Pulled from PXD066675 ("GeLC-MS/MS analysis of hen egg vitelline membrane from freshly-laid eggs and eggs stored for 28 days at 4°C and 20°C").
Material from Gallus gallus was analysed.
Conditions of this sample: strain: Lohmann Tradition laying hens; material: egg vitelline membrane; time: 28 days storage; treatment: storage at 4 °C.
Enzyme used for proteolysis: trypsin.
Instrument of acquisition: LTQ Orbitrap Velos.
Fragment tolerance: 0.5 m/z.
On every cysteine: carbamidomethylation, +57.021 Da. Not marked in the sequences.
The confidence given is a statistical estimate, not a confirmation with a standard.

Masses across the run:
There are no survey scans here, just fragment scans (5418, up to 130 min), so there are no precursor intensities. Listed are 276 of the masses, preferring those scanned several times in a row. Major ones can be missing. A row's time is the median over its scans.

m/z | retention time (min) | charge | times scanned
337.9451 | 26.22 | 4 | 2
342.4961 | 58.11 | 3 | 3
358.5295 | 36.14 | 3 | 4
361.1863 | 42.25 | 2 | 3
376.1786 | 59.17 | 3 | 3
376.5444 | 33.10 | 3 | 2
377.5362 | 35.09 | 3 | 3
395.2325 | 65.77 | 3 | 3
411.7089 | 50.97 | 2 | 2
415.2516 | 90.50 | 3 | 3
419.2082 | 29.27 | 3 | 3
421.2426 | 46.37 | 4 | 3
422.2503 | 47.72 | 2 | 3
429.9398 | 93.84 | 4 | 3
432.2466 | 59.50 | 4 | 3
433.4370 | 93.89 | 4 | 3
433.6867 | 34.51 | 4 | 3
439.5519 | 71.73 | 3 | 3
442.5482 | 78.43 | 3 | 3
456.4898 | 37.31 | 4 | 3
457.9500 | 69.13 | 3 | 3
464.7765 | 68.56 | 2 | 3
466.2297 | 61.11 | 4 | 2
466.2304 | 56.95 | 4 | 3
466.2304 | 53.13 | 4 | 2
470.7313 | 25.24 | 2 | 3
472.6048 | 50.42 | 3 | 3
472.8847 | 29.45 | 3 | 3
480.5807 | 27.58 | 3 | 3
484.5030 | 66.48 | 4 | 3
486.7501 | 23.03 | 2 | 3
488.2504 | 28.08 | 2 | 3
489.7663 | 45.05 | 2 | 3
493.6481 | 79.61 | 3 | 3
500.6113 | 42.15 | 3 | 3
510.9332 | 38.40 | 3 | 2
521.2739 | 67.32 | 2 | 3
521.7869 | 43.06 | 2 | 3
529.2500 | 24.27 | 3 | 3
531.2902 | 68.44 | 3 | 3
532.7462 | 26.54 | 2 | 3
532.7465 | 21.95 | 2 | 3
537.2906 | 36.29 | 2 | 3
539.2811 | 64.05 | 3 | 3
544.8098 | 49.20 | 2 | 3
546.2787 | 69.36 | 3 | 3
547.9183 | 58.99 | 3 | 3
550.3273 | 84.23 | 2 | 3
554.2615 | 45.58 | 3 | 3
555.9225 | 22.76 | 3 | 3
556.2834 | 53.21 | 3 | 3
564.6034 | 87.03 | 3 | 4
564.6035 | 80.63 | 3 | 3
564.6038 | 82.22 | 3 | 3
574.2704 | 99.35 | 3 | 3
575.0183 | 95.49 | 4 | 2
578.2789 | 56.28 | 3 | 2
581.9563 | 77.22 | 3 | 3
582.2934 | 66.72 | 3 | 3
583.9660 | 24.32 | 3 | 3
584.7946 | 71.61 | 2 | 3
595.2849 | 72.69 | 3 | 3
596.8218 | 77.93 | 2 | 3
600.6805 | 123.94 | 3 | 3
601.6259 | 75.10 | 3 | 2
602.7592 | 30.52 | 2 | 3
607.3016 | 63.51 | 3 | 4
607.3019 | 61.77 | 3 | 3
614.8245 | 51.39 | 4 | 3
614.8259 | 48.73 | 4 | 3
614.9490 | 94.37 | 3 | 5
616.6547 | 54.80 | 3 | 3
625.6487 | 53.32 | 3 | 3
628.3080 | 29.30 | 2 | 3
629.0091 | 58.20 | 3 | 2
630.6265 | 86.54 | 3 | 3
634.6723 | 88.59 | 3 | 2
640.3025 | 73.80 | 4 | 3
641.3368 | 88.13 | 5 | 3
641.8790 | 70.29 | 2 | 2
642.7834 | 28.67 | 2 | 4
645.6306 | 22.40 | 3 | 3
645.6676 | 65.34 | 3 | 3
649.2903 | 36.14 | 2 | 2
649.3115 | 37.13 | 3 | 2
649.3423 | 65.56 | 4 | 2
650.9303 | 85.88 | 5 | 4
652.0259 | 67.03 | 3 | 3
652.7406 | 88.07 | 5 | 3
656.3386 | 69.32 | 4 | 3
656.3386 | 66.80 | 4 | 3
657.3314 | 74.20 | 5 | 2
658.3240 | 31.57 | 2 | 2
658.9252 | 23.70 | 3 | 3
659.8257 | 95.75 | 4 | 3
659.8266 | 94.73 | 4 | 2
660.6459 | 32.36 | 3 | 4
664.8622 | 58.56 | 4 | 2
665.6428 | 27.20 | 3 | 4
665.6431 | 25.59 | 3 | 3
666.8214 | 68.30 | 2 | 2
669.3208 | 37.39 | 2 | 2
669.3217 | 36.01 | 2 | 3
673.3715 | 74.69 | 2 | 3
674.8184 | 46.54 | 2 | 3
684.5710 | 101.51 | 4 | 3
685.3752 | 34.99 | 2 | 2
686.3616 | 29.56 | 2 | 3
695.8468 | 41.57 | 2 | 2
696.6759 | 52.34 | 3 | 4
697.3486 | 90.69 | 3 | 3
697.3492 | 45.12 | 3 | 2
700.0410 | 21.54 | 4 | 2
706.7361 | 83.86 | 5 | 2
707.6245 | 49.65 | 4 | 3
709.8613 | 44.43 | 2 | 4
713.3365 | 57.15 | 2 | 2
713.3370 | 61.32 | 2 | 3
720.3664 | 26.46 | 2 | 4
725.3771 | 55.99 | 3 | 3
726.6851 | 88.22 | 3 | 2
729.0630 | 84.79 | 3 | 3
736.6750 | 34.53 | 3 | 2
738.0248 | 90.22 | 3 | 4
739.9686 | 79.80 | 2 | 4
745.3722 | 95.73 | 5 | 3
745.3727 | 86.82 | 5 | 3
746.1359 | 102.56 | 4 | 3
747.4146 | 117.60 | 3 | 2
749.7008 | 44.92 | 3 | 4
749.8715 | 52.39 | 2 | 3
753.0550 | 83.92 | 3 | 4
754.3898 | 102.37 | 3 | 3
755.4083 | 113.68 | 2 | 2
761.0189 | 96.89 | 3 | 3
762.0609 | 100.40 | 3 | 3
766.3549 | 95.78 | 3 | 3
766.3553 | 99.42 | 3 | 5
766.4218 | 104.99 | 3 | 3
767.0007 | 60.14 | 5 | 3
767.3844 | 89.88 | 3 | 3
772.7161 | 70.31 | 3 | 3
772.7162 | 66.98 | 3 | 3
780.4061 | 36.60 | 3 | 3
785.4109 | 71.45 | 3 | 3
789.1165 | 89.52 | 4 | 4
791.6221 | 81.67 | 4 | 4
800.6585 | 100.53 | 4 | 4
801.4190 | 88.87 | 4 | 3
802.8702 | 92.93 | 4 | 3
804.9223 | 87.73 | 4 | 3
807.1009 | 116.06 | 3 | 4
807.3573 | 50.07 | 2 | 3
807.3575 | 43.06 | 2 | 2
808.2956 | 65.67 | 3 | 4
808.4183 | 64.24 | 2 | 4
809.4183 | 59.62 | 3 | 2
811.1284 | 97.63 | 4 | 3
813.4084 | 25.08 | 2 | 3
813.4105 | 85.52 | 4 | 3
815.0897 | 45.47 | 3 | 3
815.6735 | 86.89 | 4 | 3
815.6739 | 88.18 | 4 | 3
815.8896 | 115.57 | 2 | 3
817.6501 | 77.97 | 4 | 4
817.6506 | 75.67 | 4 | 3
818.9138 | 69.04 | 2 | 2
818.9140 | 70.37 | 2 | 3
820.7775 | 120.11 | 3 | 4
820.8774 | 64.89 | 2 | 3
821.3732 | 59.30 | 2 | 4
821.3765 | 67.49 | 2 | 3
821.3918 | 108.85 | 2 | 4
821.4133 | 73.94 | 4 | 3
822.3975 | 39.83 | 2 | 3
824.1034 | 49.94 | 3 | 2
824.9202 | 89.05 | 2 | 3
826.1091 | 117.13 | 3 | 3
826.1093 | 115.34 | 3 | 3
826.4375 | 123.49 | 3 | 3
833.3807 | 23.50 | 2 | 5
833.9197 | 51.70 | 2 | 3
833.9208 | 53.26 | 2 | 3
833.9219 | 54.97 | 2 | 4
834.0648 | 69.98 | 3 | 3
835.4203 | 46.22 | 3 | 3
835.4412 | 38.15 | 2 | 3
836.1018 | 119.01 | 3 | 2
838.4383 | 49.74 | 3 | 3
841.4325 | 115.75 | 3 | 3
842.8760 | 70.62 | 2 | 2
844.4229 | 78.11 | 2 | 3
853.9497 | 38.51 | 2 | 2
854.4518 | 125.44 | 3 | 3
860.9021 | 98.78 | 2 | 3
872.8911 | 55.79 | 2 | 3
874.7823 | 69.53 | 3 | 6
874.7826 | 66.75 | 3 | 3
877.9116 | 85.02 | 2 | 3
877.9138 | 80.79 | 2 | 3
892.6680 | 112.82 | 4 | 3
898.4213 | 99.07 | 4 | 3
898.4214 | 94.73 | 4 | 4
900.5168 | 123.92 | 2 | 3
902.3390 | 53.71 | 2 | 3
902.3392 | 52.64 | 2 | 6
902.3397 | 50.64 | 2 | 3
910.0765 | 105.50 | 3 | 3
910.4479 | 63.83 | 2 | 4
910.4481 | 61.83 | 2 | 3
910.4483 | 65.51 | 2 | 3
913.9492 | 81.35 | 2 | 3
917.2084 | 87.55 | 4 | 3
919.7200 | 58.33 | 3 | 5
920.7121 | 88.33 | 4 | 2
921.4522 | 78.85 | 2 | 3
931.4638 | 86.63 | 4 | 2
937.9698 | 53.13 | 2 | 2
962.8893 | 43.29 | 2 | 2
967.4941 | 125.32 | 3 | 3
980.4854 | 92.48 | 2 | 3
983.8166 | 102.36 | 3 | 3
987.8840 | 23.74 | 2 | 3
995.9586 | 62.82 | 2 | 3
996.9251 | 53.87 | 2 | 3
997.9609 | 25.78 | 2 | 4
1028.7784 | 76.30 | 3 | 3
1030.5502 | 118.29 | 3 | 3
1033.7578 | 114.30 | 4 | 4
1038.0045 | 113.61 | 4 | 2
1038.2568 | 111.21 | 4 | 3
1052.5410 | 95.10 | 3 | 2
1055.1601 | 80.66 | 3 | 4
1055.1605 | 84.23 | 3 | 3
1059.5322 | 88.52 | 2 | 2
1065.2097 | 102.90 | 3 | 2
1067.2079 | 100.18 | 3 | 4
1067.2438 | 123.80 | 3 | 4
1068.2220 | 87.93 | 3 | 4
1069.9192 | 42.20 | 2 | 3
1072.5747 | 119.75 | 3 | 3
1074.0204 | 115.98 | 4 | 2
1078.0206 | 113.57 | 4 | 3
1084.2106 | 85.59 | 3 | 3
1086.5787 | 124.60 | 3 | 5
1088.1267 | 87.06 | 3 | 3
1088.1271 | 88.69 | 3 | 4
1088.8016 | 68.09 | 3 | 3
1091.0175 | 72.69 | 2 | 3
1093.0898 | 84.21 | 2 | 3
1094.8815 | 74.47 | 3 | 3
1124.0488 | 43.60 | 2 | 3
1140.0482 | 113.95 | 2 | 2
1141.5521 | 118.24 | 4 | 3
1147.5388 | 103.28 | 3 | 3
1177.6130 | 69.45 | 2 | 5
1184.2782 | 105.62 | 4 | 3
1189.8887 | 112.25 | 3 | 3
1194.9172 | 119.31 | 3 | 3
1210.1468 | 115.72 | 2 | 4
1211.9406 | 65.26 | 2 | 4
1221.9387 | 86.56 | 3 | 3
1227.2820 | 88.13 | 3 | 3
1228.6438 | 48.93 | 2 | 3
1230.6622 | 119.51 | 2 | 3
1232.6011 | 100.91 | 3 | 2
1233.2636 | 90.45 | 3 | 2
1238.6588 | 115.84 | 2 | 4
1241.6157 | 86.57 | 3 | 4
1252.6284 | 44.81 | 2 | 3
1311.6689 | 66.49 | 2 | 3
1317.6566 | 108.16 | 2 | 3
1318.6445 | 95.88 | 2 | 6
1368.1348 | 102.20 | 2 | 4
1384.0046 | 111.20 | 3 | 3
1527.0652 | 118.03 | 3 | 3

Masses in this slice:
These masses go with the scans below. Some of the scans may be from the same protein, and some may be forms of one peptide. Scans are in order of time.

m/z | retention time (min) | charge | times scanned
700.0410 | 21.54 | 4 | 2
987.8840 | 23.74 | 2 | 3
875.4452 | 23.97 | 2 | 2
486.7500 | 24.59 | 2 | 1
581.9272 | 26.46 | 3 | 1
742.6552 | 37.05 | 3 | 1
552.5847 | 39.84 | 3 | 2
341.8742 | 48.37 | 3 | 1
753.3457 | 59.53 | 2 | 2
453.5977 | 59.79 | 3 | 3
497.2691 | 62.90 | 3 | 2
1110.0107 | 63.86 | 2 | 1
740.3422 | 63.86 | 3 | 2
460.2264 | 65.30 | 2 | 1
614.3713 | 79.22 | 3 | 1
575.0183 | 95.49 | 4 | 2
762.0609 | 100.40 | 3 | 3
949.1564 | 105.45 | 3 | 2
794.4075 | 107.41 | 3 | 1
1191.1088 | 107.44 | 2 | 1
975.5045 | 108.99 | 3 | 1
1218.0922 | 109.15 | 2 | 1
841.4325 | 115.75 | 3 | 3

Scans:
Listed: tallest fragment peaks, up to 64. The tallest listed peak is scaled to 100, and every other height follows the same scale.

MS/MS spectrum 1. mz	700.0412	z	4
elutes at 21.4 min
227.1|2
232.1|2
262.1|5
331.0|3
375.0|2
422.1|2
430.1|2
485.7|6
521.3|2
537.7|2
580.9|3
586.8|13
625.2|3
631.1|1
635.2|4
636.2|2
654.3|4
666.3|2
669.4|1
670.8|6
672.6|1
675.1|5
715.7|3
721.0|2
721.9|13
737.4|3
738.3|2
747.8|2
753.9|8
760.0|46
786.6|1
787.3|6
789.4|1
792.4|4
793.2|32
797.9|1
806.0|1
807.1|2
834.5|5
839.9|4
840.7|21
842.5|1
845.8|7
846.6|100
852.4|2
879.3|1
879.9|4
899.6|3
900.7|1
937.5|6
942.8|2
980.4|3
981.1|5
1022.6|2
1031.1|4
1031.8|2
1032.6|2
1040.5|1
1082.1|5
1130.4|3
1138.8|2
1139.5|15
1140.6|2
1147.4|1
Ion assignments: 262.1: b2 | 331.0: y3 | 422.1: b3 | 586.8: y15(3+) | 625.2: y16(3+) | 753.9: y20-H2O(3+) | 760.0: y20(3+) | 793.2: b13(2+) | 899.6: y23(3+) | 980.4: y17(2+) | 1031.1: y18(2+)
Ranked matches:
1) TCCVDTTSDFHTCQDKGGHCVSPK, probability 99%

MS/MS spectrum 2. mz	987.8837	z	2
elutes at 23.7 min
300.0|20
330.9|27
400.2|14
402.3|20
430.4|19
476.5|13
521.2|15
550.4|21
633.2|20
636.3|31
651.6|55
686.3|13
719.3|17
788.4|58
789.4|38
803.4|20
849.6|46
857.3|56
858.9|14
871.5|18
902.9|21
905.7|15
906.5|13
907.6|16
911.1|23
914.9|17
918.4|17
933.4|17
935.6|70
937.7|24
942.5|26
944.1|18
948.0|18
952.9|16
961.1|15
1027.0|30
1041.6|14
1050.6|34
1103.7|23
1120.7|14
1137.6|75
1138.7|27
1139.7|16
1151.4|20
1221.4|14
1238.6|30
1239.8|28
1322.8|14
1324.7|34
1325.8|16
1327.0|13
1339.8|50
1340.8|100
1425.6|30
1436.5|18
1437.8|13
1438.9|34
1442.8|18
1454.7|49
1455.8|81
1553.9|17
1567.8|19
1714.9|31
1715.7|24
Ion assignments: 521.2: b4 | 550.4: y4 | 636.3: b5 | 651.6: y5 | 719.3: b6-H2O | 788.4: y6 | 789.4: y6 isotope | 857.3: y14(2+) or b14(2+) | 914.9: b15(2+) | 918.4: y7-NH3 | 935.6: y7 | 937.7: y15(2+) | 1050.6: y8 | 1137.6: y9 | 1138.7: y9 isotope | 1238.6: y10 | 1239.8: y10 isotope | 1324.7: b11 | 1325.8: b11 isotope | 1339.8: y11 | 1425.6: b12 | 1454.7: y12 | 1553.9: y13
Ranked matches:
1) TCCVDTTSDFHTCQDK, probability 99%

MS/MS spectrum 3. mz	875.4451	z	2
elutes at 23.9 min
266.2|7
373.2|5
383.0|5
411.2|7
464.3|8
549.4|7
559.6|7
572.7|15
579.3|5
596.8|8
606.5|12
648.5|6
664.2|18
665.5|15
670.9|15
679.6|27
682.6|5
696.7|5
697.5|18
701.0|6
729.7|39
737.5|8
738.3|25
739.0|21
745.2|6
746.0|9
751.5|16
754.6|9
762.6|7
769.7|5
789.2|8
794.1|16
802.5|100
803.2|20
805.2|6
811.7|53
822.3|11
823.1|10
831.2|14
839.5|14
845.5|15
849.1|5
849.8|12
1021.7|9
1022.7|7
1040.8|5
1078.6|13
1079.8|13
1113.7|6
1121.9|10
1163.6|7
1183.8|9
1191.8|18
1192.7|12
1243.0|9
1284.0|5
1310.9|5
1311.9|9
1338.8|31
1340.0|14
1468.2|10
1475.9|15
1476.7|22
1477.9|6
Ion assignments: 549.4: b4 | 559.6: y4 | 648.5: b5 | 679.6: y11(2+) | 729.7: y6 | 762.6: b6 | 802.5: b13(2+) | 811.7: y7-NH3 | 1021.7: b8 | 1022.7: b8 isotope | 1078.6: b9 | 1183.8: y10-H2O | 1191.8: b10 | 1192.7: b10 isotope | 1338.8: b11 | 1475.9: b12
Ranked matches:
1) NYDRVNCVGLFHKK, probability 99%

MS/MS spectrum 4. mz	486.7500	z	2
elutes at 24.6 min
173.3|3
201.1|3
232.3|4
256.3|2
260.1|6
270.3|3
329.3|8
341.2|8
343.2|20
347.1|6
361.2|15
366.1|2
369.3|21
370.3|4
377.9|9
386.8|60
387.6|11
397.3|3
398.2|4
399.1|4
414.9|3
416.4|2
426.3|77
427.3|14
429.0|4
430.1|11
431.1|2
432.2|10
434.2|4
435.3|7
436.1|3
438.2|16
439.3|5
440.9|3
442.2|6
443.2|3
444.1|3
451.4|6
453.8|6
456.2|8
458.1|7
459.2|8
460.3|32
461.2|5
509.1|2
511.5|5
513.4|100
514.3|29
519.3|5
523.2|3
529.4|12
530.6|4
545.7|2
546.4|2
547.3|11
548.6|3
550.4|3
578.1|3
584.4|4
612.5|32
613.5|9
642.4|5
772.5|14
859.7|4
Ion assignments: 232.3: y2 | 329.3: y3 | 343.2: b3-H2O | 361.2: b3 | 377.9: y7-H2O(2+) | 386.8: y7(2+) | 426.3: y4 | 427.3: y4 isotope | 430.1: y8(2+) | 460.3: b4 | 461.2: b4 isotope | 513.4: y5 | 514.3: y5 isotope | 519.3: a5 | 529.4: b5-H2O | 547.3: b5 | 612.5: y6 | 613.5: y6 isotope | 772.5: y7
Ranked matches:
1) LSCVSPPGR, probability 99%

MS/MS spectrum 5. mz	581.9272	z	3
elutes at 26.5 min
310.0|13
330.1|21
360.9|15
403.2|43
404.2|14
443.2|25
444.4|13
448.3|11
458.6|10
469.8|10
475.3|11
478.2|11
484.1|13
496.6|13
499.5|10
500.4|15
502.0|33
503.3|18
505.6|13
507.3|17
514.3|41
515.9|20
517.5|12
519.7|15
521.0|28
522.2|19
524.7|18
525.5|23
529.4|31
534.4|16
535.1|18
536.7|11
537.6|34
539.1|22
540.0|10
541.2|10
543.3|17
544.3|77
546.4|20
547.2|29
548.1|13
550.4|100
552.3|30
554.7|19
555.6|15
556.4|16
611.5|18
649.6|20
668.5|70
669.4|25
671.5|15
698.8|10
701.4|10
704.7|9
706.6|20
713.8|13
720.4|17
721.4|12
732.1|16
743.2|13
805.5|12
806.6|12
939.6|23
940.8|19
Ion assignments: 403.2: y6(2+) | 443.2: b4-NH3 | 448.3: y3 | 539.1: b9(2+) | 668.5: y5 | 669.4: y5 isotope | 805.5: y6
Ranked matches:
1) DTSRCVGYHGYCIR, probability 90%

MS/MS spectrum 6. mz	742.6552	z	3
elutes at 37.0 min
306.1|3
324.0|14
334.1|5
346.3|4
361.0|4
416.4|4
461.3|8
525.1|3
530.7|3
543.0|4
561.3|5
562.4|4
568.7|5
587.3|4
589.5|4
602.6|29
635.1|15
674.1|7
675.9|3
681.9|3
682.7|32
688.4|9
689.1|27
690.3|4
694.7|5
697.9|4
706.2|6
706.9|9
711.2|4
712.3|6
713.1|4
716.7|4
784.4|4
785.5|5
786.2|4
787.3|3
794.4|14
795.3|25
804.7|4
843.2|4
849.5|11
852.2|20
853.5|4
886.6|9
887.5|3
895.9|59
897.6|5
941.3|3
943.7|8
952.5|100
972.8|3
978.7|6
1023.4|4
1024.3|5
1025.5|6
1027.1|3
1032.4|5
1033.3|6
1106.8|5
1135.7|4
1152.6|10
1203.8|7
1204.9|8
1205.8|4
Ion assignments: 324.0: b2 | 589.5: b10(2+) | 602.6: y10(2+) | 635.1: y16(3+) | 682.7: y11(2+) | 688.4: y17(3+) | 794.4: y13(2+) | 849.5: y6 | 852.2: y14(2+) | 886.6: y15-H2O(2+) | 1023.4: b8 | 1203.8: y10
Ranked matches:
1) YCLSDHSCPGAEKCCLLR, probability 99%

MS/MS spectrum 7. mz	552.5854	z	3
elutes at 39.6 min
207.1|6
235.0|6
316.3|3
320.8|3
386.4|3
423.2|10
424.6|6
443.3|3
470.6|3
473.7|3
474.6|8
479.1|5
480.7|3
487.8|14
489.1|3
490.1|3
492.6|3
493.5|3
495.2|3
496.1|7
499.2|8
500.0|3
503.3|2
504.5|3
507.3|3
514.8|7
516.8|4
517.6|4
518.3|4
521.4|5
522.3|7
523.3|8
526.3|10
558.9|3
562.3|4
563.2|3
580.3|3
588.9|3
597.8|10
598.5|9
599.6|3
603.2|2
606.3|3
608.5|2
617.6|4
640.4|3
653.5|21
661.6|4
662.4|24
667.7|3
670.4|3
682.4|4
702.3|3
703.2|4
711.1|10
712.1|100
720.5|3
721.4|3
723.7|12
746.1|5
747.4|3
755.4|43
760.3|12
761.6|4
Ion assignments: 235.0: b2 | 423.2: y3 | 487.8: b9(2+) | 522.3: y4 | 597.8: y10(2+) | 670.4: b6 | 711.1: y12(2+)
Ranked matches:
1) FSVQAHGSCCVFTR, probability 99%

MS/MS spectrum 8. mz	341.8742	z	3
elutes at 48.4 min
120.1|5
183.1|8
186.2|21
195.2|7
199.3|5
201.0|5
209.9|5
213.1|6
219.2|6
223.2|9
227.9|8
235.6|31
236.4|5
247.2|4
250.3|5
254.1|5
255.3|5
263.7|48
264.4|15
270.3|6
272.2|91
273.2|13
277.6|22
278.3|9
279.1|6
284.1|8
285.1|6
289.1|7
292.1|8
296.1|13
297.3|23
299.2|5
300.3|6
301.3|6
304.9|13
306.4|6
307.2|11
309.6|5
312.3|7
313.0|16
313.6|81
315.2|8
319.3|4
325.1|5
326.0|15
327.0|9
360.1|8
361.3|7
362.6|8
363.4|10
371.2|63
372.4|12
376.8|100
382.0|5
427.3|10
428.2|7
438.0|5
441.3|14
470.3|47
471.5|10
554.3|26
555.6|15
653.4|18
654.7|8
Ion assignments: 120.1: Imm-F | 186.2: y3(2+) | 195.2: b2 | 235.6: y4(2+) | 272.2: y2 | 277.6: b5(2+) | 292.1: y5(2+) | 371.2: y3 | 372.4: y3 isotope | 376.8: b7(2+) | 441.3: b4 | 470.3: y4 | 554.3: b5 | 653.4: b6
Ranked matches:
1) GHFVLVVPR, probability 98%

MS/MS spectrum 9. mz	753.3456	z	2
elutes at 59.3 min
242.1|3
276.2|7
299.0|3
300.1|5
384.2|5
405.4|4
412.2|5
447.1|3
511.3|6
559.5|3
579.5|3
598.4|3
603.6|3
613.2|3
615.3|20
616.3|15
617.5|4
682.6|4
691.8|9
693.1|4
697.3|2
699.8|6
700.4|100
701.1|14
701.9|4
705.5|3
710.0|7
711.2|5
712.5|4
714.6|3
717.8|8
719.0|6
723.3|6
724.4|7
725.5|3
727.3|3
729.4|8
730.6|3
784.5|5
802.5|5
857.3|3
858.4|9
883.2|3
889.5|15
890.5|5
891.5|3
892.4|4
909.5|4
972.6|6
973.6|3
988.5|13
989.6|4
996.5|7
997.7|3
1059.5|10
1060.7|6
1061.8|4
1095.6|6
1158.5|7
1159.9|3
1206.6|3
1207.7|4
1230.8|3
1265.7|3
Ion assignments: 276.2: y2 | 300.1: b3 | 447.1: b4 | 598.4: y5-NH3 | 615.3: y5 | 701.1: y12-H2O(2+) | 710.0: y12(2+) | 729.4: y6 | 730.6: y6 isotope | 858.4: y7 | 972.6: y8 | 973.6: y8 isotope | 988.5: b9 | 989.6: b9 isotope | 1059.5: y9 | 1060.7: y9 isotope | 1206.6: y10
Ranked matches:
1) SPDFSNENPLETR, probability 99%

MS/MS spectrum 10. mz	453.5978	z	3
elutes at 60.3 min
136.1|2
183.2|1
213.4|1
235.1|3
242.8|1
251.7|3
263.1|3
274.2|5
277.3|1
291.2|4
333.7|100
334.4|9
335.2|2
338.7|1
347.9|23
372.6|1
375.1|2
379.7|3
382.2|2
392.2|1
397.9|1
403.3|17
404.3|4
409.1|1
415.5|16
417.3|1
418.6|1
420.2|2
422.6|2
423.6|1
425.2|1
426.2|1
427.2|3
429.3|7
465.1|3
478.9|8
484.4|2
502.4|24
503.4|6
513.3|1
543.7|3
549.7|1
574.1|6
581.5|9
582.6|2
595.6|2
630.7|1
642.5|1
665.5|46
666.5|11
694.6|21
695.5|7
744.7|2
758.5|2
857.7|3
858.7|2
Ion assignments: 274.2: y2 | 291.2: b5(2+) | 333.7: y5(2+) | 347.9: b6(2+) | 403.3: y3 | 404.3: y3 isotope | 478.9: b8(2+) | 502.4: y4 | 503.4: y4 isotope | 543.7: b9(2+) | 574.1: y9(2+) | 581.5: b5 | 582.6: b5 isotope | 665.5: y5 | 666.5: y5 isotope | 694.6: b6 | 695.5: b6 isotope
Ranked matches:
1) VLRDPIYVEVR, probability 99%

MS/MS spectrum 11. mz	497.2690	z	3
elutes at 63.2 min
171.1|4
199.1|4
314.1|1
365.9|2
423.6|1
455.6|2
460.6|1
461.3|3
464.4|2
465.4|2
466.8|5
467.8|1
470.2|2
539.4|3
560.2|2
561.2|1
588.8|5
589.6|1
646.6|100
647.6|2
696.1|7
Ion assignments: 171.1: a2 | 199.1: b2 | 539.4: y9(2+) | 588.8: y10(2+) | 646.6: y11(2+) | 696.1: y12(2+)
Ranked matches:
1) VVDVDKLCLDVSK, probability 90%

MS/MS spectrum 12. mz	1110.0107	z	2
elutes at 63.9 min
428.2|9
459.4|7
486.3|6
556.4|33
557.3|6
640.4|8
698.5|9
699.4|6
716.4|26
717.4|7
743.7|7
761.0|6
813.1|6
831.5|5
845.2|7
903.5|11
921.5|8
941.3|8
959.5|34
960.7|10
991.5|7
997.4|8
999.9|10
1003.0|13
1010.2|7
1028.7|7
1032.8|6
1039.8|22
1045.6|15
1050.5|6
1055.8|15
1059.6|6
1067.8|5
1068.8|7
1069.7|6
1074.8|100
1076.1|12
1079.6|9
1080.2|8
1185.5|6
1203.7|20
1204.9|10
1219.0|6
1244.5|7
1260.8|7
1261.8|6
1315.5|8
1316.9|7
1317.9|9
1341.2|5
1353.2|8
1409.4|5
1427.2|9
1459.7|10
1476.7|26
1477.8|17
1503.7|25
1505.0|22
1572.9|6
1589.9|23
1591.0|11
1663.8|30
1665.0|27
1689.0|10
Ion assignments: 459.4: y4 | 556.4: y5 | 557.3: y5 isotope | 698.5: y6-H2O | 716.4: y6 | 717.4: y6 isotope | 831.5: y7 | 845.2: y14(2+) | 903.5: b8 | 959.5: y8 | 960.7: y8 isotope | 1074.8: y18(2+) or y9 | 1185.5: y10-H2O | 1203.7: y10 | 1204.9: y10 isotope | 1260.8: b11 | 1261.8: b11 isotope | 1316.9: y11 | 1459.7: y12-NH3 | 1476.7: y12 | 1477.8: y12 isotope | 1503.7: b13 | 1572.9: y13-NH3 | 1589.9: y13 | 1591.0: y13 isotope | 1663.8: b14 | 1665.0: b14 isotope | 1689.0: y14
Ranked matches:
1) AGECLVLCLEDKDCPPSQK, probability 99%

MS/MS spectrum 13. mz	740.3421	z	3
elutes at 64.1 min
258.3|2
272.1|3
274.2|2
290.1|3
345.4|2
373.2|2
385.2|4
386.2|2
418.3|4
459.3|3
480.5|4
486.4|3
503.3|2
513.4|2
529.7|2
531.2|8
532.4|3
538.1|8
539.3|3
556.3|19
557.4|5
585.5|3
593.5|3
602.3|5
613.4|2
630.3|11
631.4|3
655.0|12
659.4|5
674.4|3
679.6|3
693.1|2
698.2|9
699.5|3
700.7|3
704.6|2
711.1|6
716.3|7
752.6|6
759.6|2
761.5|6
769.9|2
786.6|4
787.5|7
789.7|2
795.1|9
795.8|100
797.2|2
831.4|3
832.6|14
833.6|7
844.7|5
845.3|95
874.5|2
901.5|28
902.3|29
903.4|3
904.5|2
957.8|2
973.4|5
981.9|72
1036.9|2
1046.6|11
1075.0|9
Same neutral mass as scan 12, in a different charge state and at about the same time. The peaks in common include that scan's y4, y5, y6, y7 and y14(2+).
Ion assignments: 459.3: y4 | 531.2: b5 | 532.4: b5 isotope | 556.3: y5 | 557.4: y5 isotope | 630.3: b6 | 631.4: b6 isotope | 655.0: y16(3+) | 716.3: y6 | 795.8: y13(2+) | 831.4: y7 | 832.6: b14(2+) | 845.3: y14(2+) | 901.5: y15(2+) | 981.9: y16(2+) | 1075.0: y18(2+)
Ranked matches:
1) AGECLVLCLEDKDCPPSQK, probability 99%

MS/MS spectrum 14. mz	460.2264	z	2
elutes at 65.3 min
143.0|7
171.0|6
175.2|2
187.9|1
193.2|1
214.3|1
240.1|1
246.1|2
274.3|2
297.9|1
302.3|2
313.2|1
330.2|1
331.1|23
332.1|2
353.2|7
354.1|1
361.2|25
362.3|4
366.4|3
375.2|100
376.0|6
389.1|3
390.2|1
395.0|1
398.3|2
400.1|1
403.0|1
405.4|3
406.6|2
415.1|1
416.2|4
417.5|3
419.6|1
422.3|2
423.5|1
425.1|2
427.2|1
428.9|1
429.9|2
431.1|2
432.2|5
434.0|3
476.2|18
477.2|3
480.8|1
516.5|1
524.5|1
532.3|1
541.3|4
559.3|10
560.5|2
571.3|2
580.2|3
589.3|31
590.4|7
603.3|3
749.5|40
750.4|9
Ion assignments: 171.0: b2 | 175.2: y1 | 331.1: b3 | 361.2: y2 | 362.3: y2 isotope | 375.2: y5(2+) | 416.2: a4 | 476.2: y3 | 477.2: y3 isotope | 541.3: b5-H2O | 559.3: b5 | 560.5: b5 isotope | 589.3: y4 | 590.4: y4 isotope | 749.5: y5 | 750.4: y5 isotope
Ranked matches:
1) GICIDWR, probability 99%

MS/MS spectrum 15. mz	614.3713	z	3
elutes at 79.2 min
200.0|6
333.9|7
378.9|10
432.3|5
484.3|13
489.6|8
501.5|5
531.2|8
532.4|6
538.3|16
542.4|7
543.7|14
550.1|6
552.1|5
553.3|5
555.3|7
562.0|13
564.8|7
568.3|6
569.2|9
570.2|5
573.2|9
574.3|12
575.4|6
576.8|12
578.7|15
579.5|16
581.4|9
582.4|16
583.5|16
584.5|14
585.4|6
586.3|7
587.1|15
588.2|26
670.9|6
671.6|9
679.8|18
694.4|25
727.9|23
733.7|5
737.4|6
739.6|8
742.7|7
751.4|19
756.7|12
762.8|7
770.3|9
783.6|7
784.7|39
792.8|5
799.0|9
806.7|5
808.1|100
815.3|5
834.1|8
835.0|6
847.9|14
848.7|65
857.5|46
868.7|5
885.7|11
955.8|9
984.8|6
Relative to scan 10, the neutral mass is about 482.32 Da heavier. Shared peaks include that scan's b5 and b6. Moved by the same mass, divided by the ion's charge: scan 10's y2 to 756.7 (y6 here), y3 to 885.7 (y7 here), y4 to 984.8 (y8 here), y9(2+) to 815.3 (y13(2+) here).
Ion assignments: 378.9: y6(2+) | 501.5: y4 | 543.7: b9(2+) or y13(3+) | 574.3: y9(2+) | 581.4: b5 | 679.8: y11(2+) | 694.4: b6 | 727.9: b12(2+) or y12-H2O(2+) | 739.6: y6-NH3 | 756.7: y6 | 815.3: y13(2+) | 847.9: b14(2+) | 857.5: b7 | 885.7: y7 | 984.8: y8
Ranked matches:
1) VLRDPIYVEVRLLQK, probability 99%

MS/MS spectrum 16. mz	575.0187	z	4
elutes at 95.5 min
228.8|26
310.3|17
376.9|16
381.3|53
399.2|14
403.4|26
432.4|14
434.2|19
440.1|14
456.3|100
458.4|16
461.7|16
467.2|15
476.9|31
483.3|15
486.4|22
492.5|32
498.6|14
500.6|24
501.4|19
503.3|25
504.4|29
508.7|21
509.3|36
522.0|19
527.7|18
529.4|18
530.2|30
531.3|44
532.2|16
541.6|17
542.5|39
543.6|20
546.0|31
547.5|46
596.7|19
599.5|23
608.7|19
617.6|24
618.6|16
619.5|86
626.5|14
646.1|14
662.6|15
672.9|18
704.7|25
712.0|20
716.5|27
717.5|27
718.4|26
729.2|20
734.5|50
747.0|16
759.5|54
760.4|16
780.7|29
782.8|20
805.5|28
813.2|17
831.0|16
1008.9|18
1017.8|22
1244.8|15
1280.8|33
Ion assignments: 228.8: y4(2+) | 310.3: y5(2+) | 403.4: y7(2+) | 456.3: y4 | 509.3: y9(2+) | 530.2: b5 | 619.5: y5 | 734.5: y6 | 747.0: b13(2+) | 759.5: y13(2+) | 805.5: y7 | 831.0: b15-H2O(2+)
Ranked matches:
1) IATDESYSSYYPDADYPLVK, probability 90%

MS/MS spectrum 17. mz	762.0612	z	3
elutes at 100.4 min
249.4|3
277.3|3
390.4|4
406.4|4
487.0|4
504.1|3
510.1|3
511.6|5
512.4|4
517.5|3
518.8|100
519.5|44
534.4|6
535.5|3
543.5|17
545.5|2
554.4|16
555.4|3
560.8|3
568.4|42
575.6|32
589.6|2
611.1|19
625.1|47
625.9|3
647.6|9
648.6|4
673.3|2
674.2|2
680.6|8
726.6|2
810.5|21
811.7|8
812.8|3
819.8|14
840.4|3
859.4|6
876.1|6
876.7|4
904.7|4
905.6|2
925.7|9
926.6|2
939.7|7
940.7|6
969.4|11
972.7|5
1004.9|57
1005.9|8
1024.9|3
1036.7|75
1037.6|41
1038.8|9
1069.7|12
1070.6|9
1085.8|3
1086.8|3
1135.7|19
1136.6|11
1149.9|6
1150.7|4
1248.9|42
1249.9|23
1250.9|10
Ion assignments: 249.4: a2 | 277.3: b2 | 406.4: y3 | 517.5: y4-NH3 | 518.8: y8(2+) | 534.4: y4 | 535.5: y4 isotope | 568.4: b9(2+) | 575.6: y9(2+) | 625.1: b10(2+) | 647.6: y5 | 648.6: y5 isotope | 680.6: y11(2+) | 810.5: y6 | 811.7: y6 isotope | 819.8: b13(2+) | 840.4: y13(2+) | 876.1: b14(2+) | 904.7: y14(2+) | 925.7: b7 | 926.6: b7 isotope | 939.7: y7 | 969.4: y15(2+) | 1004.9: y16(2+) | 1036.7: y8 | 1037.6: y8 isotope | 1069.7: b17(2+) | 1135.7: b9 | 1136.6: b9 isotope | 1149.9: y9 | 1150.7: y9 isotope | 1248.9: b10 | 1249.9: b10 isotope
Ranked matches:
1) LYAEERYPILPEYLQCVK, probability 99%

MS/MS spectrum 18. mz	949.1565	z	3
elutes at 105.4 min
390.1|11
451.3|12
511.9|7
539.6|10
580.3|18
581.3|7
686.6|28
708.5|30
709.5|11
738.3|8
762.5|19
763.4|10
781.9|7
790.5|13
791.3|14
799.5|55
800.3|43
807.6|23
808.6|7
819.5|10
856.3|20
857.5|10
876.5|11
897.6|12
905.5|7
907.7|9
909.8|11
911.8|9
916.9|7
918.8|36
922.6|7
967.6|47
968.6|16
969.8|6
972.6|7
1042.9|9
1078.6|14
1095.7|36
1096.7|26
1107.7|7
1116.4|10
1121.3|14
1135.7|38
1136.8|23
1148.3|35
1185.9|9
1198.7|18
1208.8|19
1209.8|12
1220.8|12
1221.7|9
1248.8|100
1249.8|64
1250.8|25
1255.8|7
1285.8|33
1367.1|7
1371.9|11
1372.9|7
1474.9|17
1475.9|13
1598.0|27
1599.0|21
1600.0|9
Against scan 17, this peptide measures about 561.29 Da heavier. Shared peaks include scan 17's b9, b10 and b13(2+). Shifted by that mass: that scan's y3 to 967.6 (y7 here), y4 to 1095.7 (y8 here), y5 to 1208.8 (y9 here), y6 to 1371.9 (y10 here), y8 to 1598.0 (y12 here).
Ion assignments: 451.3: y3 | 511.9: b8(2+) | 580.3: y4 | 581.3: y4 isotope | 686.6: y10(2+) | 708.5: y5 | 709.5: y5 isotope | 738.3: b12(2+) | 762.5: b6 | 763.4: b6 isotope | 799.5: y12(2+) | 807.6: y6 | 808.6: y6 isotope | 819.5: b13(2+) | 856.3: y13(2+) | 897.6: a7 | 911.8: y21(3+) | 967.6: y7 | 968.6: y7 isotope | 1042.9: y16(2+) | 1078.6: y8-NH3 | 1095.7: y8 | 1096.7: y8 isotope | 1107.7: a9 | 1135.7: b9 | 1136.8: b9 isotope | 1208.8: y9 | 1209.8: y9 isotope | 1220.8: a10 | 1248.8: b10 | 1367.1: y21(2+) | 1371.9: y10 | 1372.9: y10 isotope | 1474.9: b12 | 1475.9: b12 isotope | 1598.0: y12 | 1599.0: y12 isotope
Ranked matches:
1) LYAEERYPILPEYLQCVKELYR, probability 99%

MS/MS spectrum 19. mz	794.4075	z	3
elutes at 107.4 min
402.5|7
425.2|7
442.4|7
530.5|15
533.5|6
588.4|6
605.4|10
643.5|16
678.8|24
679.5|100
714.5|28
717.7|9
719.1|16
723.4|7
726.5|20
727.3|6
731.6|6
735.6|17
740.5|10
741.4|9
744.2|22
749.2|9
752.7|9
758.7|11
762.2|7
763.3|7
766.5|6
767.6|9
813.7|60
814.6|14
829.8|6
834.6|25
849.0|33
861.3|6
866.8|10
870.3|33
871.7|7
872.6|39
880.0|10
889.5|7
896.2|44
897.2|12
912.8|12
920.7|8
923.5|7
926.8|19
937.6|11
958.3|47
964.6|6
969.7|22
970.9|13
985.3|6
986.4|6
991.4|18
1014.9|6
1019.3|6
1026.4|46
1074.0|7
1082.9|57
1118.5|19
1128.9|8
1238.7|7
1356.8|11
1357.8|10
Ion assignments: 402.5: y4 | 425.2: b4-NH3 | 442.4: b4 | 530.5: y5 | 588.4: b5-NH3 | 605.4: b5 | 643.5: y6 | 679.5: y13(2+) | 714.5: y7 | 726.5: b14-H2O(2+) | 735.6: b14(2+) | 758.7: y15(2+) | 813.7: y8 | 814.6: y8 isotope | 834.6: b16(2+) | 870.3: b17(2+) | 889.5: y18(2+) | 912.8: y9 | 920.7: b9-NH3 | 926.8: b18(2+) | 937.6: b9 | 1026.4: b20(2+) | 1082.9: b21(2+) | 1118.5: b22(2+) or y22-H2O(2+) | 1128.9: y11
Ranked matches:
1) QQNAYGGFASTQDTVVALQALAK, probability 99%

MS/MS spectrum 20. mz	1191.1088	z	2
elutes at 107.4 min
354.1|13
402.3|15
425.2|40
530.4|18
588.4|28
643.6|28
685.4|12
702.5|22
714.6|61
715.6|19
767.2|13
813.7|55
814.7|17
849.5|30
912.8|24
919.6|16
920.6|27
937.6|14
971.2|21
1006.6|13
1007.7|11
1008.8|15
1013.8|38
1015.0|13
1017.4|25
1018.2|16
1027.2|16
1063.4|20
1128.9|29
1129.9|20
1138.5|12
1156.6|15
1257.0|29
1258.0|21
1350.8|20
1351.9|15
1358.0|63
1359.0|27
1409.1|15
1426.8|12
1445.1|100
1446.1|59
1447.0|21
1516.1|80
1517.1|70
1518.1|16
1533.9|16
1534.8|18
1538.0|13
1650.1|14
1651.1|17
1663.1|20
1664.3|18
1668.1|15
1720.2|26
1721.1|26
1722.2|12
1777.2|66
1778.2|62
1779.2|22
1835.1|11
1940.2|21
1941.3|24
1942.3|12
Same neutral mass as scan 19, in a different charge state and at about the same time. Shared peaks include scan 19's b9, y4, y5, y6, y7, y8, y9 and y11.
Ion assignments: 402.3: y4 | 425.2: b4-NH3 | 530.4: y5 | 588.4: b5-NH3 | 643.6: y6 | 702.5: b7-NH3 | 714.6: y7 | 715.6: y7 isotope | 813.7: y8 | 814.7: y8 isotope | 849.5: b8-NH3 | 912.8: y9 | 919.6: b9-H2O | 920.6: b9-NH3 | 937.6: b9 | 1006.6: b10-H2O | 1013.8: y10 | 1015.0: y10 isotope | 1063.4: y21(2+) | 1128.9: y11 | 1129.9: y11 isotope | 1257.0: y12 | 1258.0: y12 isotope | 1350.8: b13-H2O | 1351.9: b13-H2O isotope | 1358.0: y13 | 1359.0: y13 isotope | 1445.1: y14 | 1446.1: y14 isotope | 1516.1: y15 | 1517.1: y15 isotope | 1650.1: b16-H2O | 1651.1: b16-NH3 | 1663.1: y16 | 1664.3: y16 isotope | 1668.1: b16 | 1720.2: y17 | 1721.1: y17 isotope | 1777.2: y18 | 1778.2: y18 isotope | 1835.1: b18-NH3 | 1940.2: y19 | 1941.3: y19 isotope
Ranked matches:
1) QQNAYGGFASTQDTVVALQALAK, probability 99%

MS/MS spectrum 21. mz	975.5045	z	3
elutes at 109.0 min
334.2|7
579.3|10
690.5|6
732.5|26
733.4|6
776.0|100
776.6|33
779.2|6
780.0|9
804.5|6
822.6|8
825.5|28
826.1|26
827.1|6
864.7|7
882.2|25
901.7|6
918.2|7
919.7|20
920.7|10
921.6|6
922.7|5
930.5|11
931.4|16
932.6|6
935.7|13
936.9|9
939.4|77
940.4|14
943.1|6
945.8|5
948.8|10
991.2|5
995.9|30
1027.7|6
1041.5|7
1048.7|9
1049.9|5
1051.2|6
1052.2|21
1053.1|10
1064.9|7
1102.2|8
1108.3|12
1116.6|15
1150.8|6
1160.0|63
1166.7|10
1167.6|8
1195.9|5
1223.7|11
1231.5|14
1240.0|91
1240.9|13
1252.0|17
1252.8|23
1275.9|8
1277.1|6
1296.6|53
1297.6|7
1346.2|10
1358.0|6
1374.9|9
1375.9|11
Ion assignments: 334.2: b3 | 579.3: y5 | 732.5: y13(2+) | 776.0: y14(2+) | 780.0: b14(2+) | 822.6: y7 or b7 | 825.5: y15(2+) | 864.7: y23(3+) | 882.2: y16(2+) | 919.7: y8 | 920.7: y8 isotope | 935.7: b8 | 939.4: y17(2+) | 995.9: y18(2+) | 1048.7: b9 | 1049.9: b9 isotope | 1052.2: y19(2+) or b19(2+) | 1116.6: y20(2+) or b20(2+) | 1150.8: y21-H2O(2+) | 1160.0: y21(2+) | 1240.0: y22(2+) | 1296.6: y23(2+) | 1346.2: y24(2+) | 1375.9: b25(2+)
Ranked matches:
1) YAVICSQLLNLVSPTCSVPKDGFVTR, probability 99%

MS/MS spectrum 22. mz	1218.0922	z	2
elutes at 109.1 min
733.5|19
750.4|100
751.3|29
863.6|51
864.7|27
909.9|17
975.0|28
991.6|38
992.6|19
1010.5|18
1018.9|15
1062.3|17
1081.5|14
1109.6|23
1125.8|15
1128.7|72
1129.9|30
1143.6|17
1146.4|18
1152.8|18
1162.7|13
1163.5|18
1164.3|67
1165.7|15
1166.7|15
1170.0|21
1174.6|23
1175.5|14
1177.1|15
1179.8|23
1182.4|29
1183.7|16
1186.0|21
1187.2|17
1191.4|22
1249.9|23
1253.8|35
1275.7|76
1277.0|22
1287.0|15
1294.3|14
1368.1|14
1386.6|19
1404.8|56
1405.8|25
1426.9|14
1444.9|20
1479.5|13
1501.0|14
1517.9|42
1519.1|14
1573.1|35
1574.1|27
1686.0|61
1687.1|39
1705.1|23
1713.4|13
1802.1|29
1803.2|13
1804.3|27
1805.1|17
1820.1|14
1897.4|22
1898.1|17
Ion assignments: 733.5: y6-NH3 | 750.4: y6 | 751.3: y6 isotope | 863.6: y7 | 864.7: y7 isotope | 991.6: y8 | 992.6: y8 isotope | 1018.9: y16(2+) | 1128.7: y9 | 1129.9: y9 isotope | 1174.6: y19(2+) | 1275.7: y10 | 1404.8: y11 | 1405.8: y11 isotope | 1444.9: b12 | 1517.9: y12 | 1519.1: y12 isotope | 1573.1: b13 | 1574.1: b13 isotope | 1686.0: b14 | 1687.1: b14 isotope
Ranked matches:
1) SIQAAFNWLEFHQLPNGCFR, probability 99%

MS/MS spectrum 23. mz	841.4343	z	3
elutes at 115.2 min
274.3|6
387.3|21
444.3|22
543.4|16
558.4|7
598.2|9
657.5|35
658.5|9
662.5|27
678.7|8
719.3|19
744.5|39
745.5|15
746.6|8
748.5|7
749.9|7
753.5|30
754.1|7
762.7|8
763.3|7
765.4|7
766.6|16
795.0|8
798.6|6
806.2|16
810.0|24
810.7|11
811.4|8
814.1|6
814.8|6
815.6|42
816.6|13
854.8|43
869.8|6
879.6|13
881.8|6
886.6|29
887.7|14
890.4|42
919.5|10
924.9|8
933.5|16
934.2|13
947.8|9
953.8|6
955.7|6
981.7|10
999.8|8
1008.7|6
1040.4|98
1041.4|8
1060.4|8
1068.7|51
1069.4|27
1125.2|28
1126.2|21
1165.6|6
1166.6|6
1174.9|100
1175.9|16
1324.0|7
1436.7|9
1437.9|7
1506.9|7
Ion assignments: 274.3: y2 | 387.3: y3 | 444.3: y4 | 543.4: y5 | 657.5: y6 | 658.5: y6 isotope | 662.5: b12(2+) | 719.3: b13(2+) | 744.5: y7 | 745.5: y7 isotope | 748.5: b7-H2O | 753.5: b14-H2O(2+) | 762.7: b14(2+) | 810.0: b15-H2O(2+) | 815.6: y8 | 816.6: y8 isotope | 854.8: b16(2+) | 886.6: y9 | 887.7: y9 isotope | 933.5: b18(2+) | 981.7: y10-H2O or b19-H2O(2+) | 999.8: y10 | 1008.7: b9 | 1040.4: b20(2+) | 1068.7: b21(2+) | 1125.2: b22(2+) | 1165.6: b23-H2O(2+) | 1174.9: b23(2+) | 1436.7: b13 | 1437.9: b13 isotope
Ranked matches:
1) M[Oxidation]M[Oxidation]ISTAVIEDAELSLAASNVGLVR, probability 99%

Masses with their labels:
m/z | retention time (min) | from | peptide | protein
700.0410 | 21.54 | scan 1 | TCCVDTTSDFHTCQDKGGHCVSPK | GAL11
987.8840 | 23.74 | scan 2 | TCCVDTTSDFHTCQDK | GAL11
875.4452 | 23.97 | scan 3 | NYDRVNCVGLFHKK | Chicken beta-microseminoprotein-like 3 (A0A8M0FGD4)
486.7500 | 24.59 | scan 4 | LSCVSPPGR | ZP1
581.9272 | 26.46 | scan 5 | DTSRCVGYHGYCIR | GAL11
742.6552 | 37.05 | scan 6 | YCLSDHSCPGAEKCCLLR | WFDC2
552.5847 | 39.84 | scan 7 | FSVQAHGSCCVFTR | A2ML1
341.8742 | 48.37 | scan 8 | GHFVLVVPR | ZP1
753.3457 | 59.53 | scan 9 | SPDFSNENPLETR | ATP1A1
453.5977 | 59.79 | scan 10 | VLRDPIYVEVR | ZP1
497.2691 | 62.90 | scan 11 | VVDVDKLCLDVSK | OvoglobulinG2 type AA (I0J172)
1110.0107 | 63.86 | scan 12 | AGECLVLCLEDKDCPPSQK | WFDC2
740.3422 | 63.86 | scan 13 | AGECLVLCLEDKDCPPSQK | WFDC2
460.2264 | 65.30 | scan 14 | GICIDWR | MUC6
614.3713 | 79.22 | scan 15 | VLRDPIYVEVRLLQK | ZP1
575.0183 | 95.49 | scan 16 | IATDESYSSYYPDADYPLVK | ZP1
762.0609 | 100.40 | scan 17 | LYAEERYPILPEYLQCVK | SERPINB14
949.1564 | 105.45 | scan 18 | LYAEERYPILPEYLQCVKELYR | SERPINB14
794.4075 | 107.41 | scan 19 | QQNAYGGFASTQDTVVALQALAK | A2ML1
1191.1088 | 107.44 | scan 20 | QQNAYGGFASTQDTVVALQALAK | A2ML1
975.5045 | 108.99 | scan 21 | YAVICSQLLNLVSPTCSVPKDGFVTR | MUC6
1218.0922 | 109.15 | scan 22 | SIQAAFNWLEFHQLPNGCFR | A2ML1
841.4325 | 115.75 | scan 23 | M[Oxidation]M[Oxidation]ISTAVIEDAELSLAASNVGLVR | OvoglobulinG2 type AA (I0J172)

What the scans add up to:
- Scans 1, 2 and 5: 3 peptides of Gallinacin-11 (GAL11, Q6IV20). These scans cover residues 26-39 and 59-82 of its 104 residues.
- Scans 4, 8, 10, 15 and 16: 5 peptides of Zona pellucida glycoprotein 1 (ZP1, A0A8V0Z7G6). These scans cover residues 655-663, 696-704 and 822-856 of its 1100 residues.
- Scans 6, 12 and 13: 2 peptides of WAP four-disulfide core domain 2 (WFDC2, A0A8V0YTD7). These scans cover residues 76-93 and 246-264 of its 282 residues.
- Scans 7, 19, 20 and 22: 3 peptides of Alpha-2-macroglobulin like 1 (A2ML1, A0A8V0ZQ48). These scans cover residues 633-652, 803-825 and 873-886 of its 1028 residues.
- Scans 11 and 23: 2 peptides of OvoglobulinG2 type AA (G2, I0J172). These scans cover residues 154-166 and 353-376 of its 439 residues.
- Scans 14 and 21: 2 peptides of Mucin-6 (MUC6, F1NBL0). These scans cover residues 183-208 and 1071-1077 of its 1185 residues.
- Scans 17 and 18: 2 peptides of Ovalbumin (SERPINB14, P01012). These scans cover residues 106-127 of its 386 residues.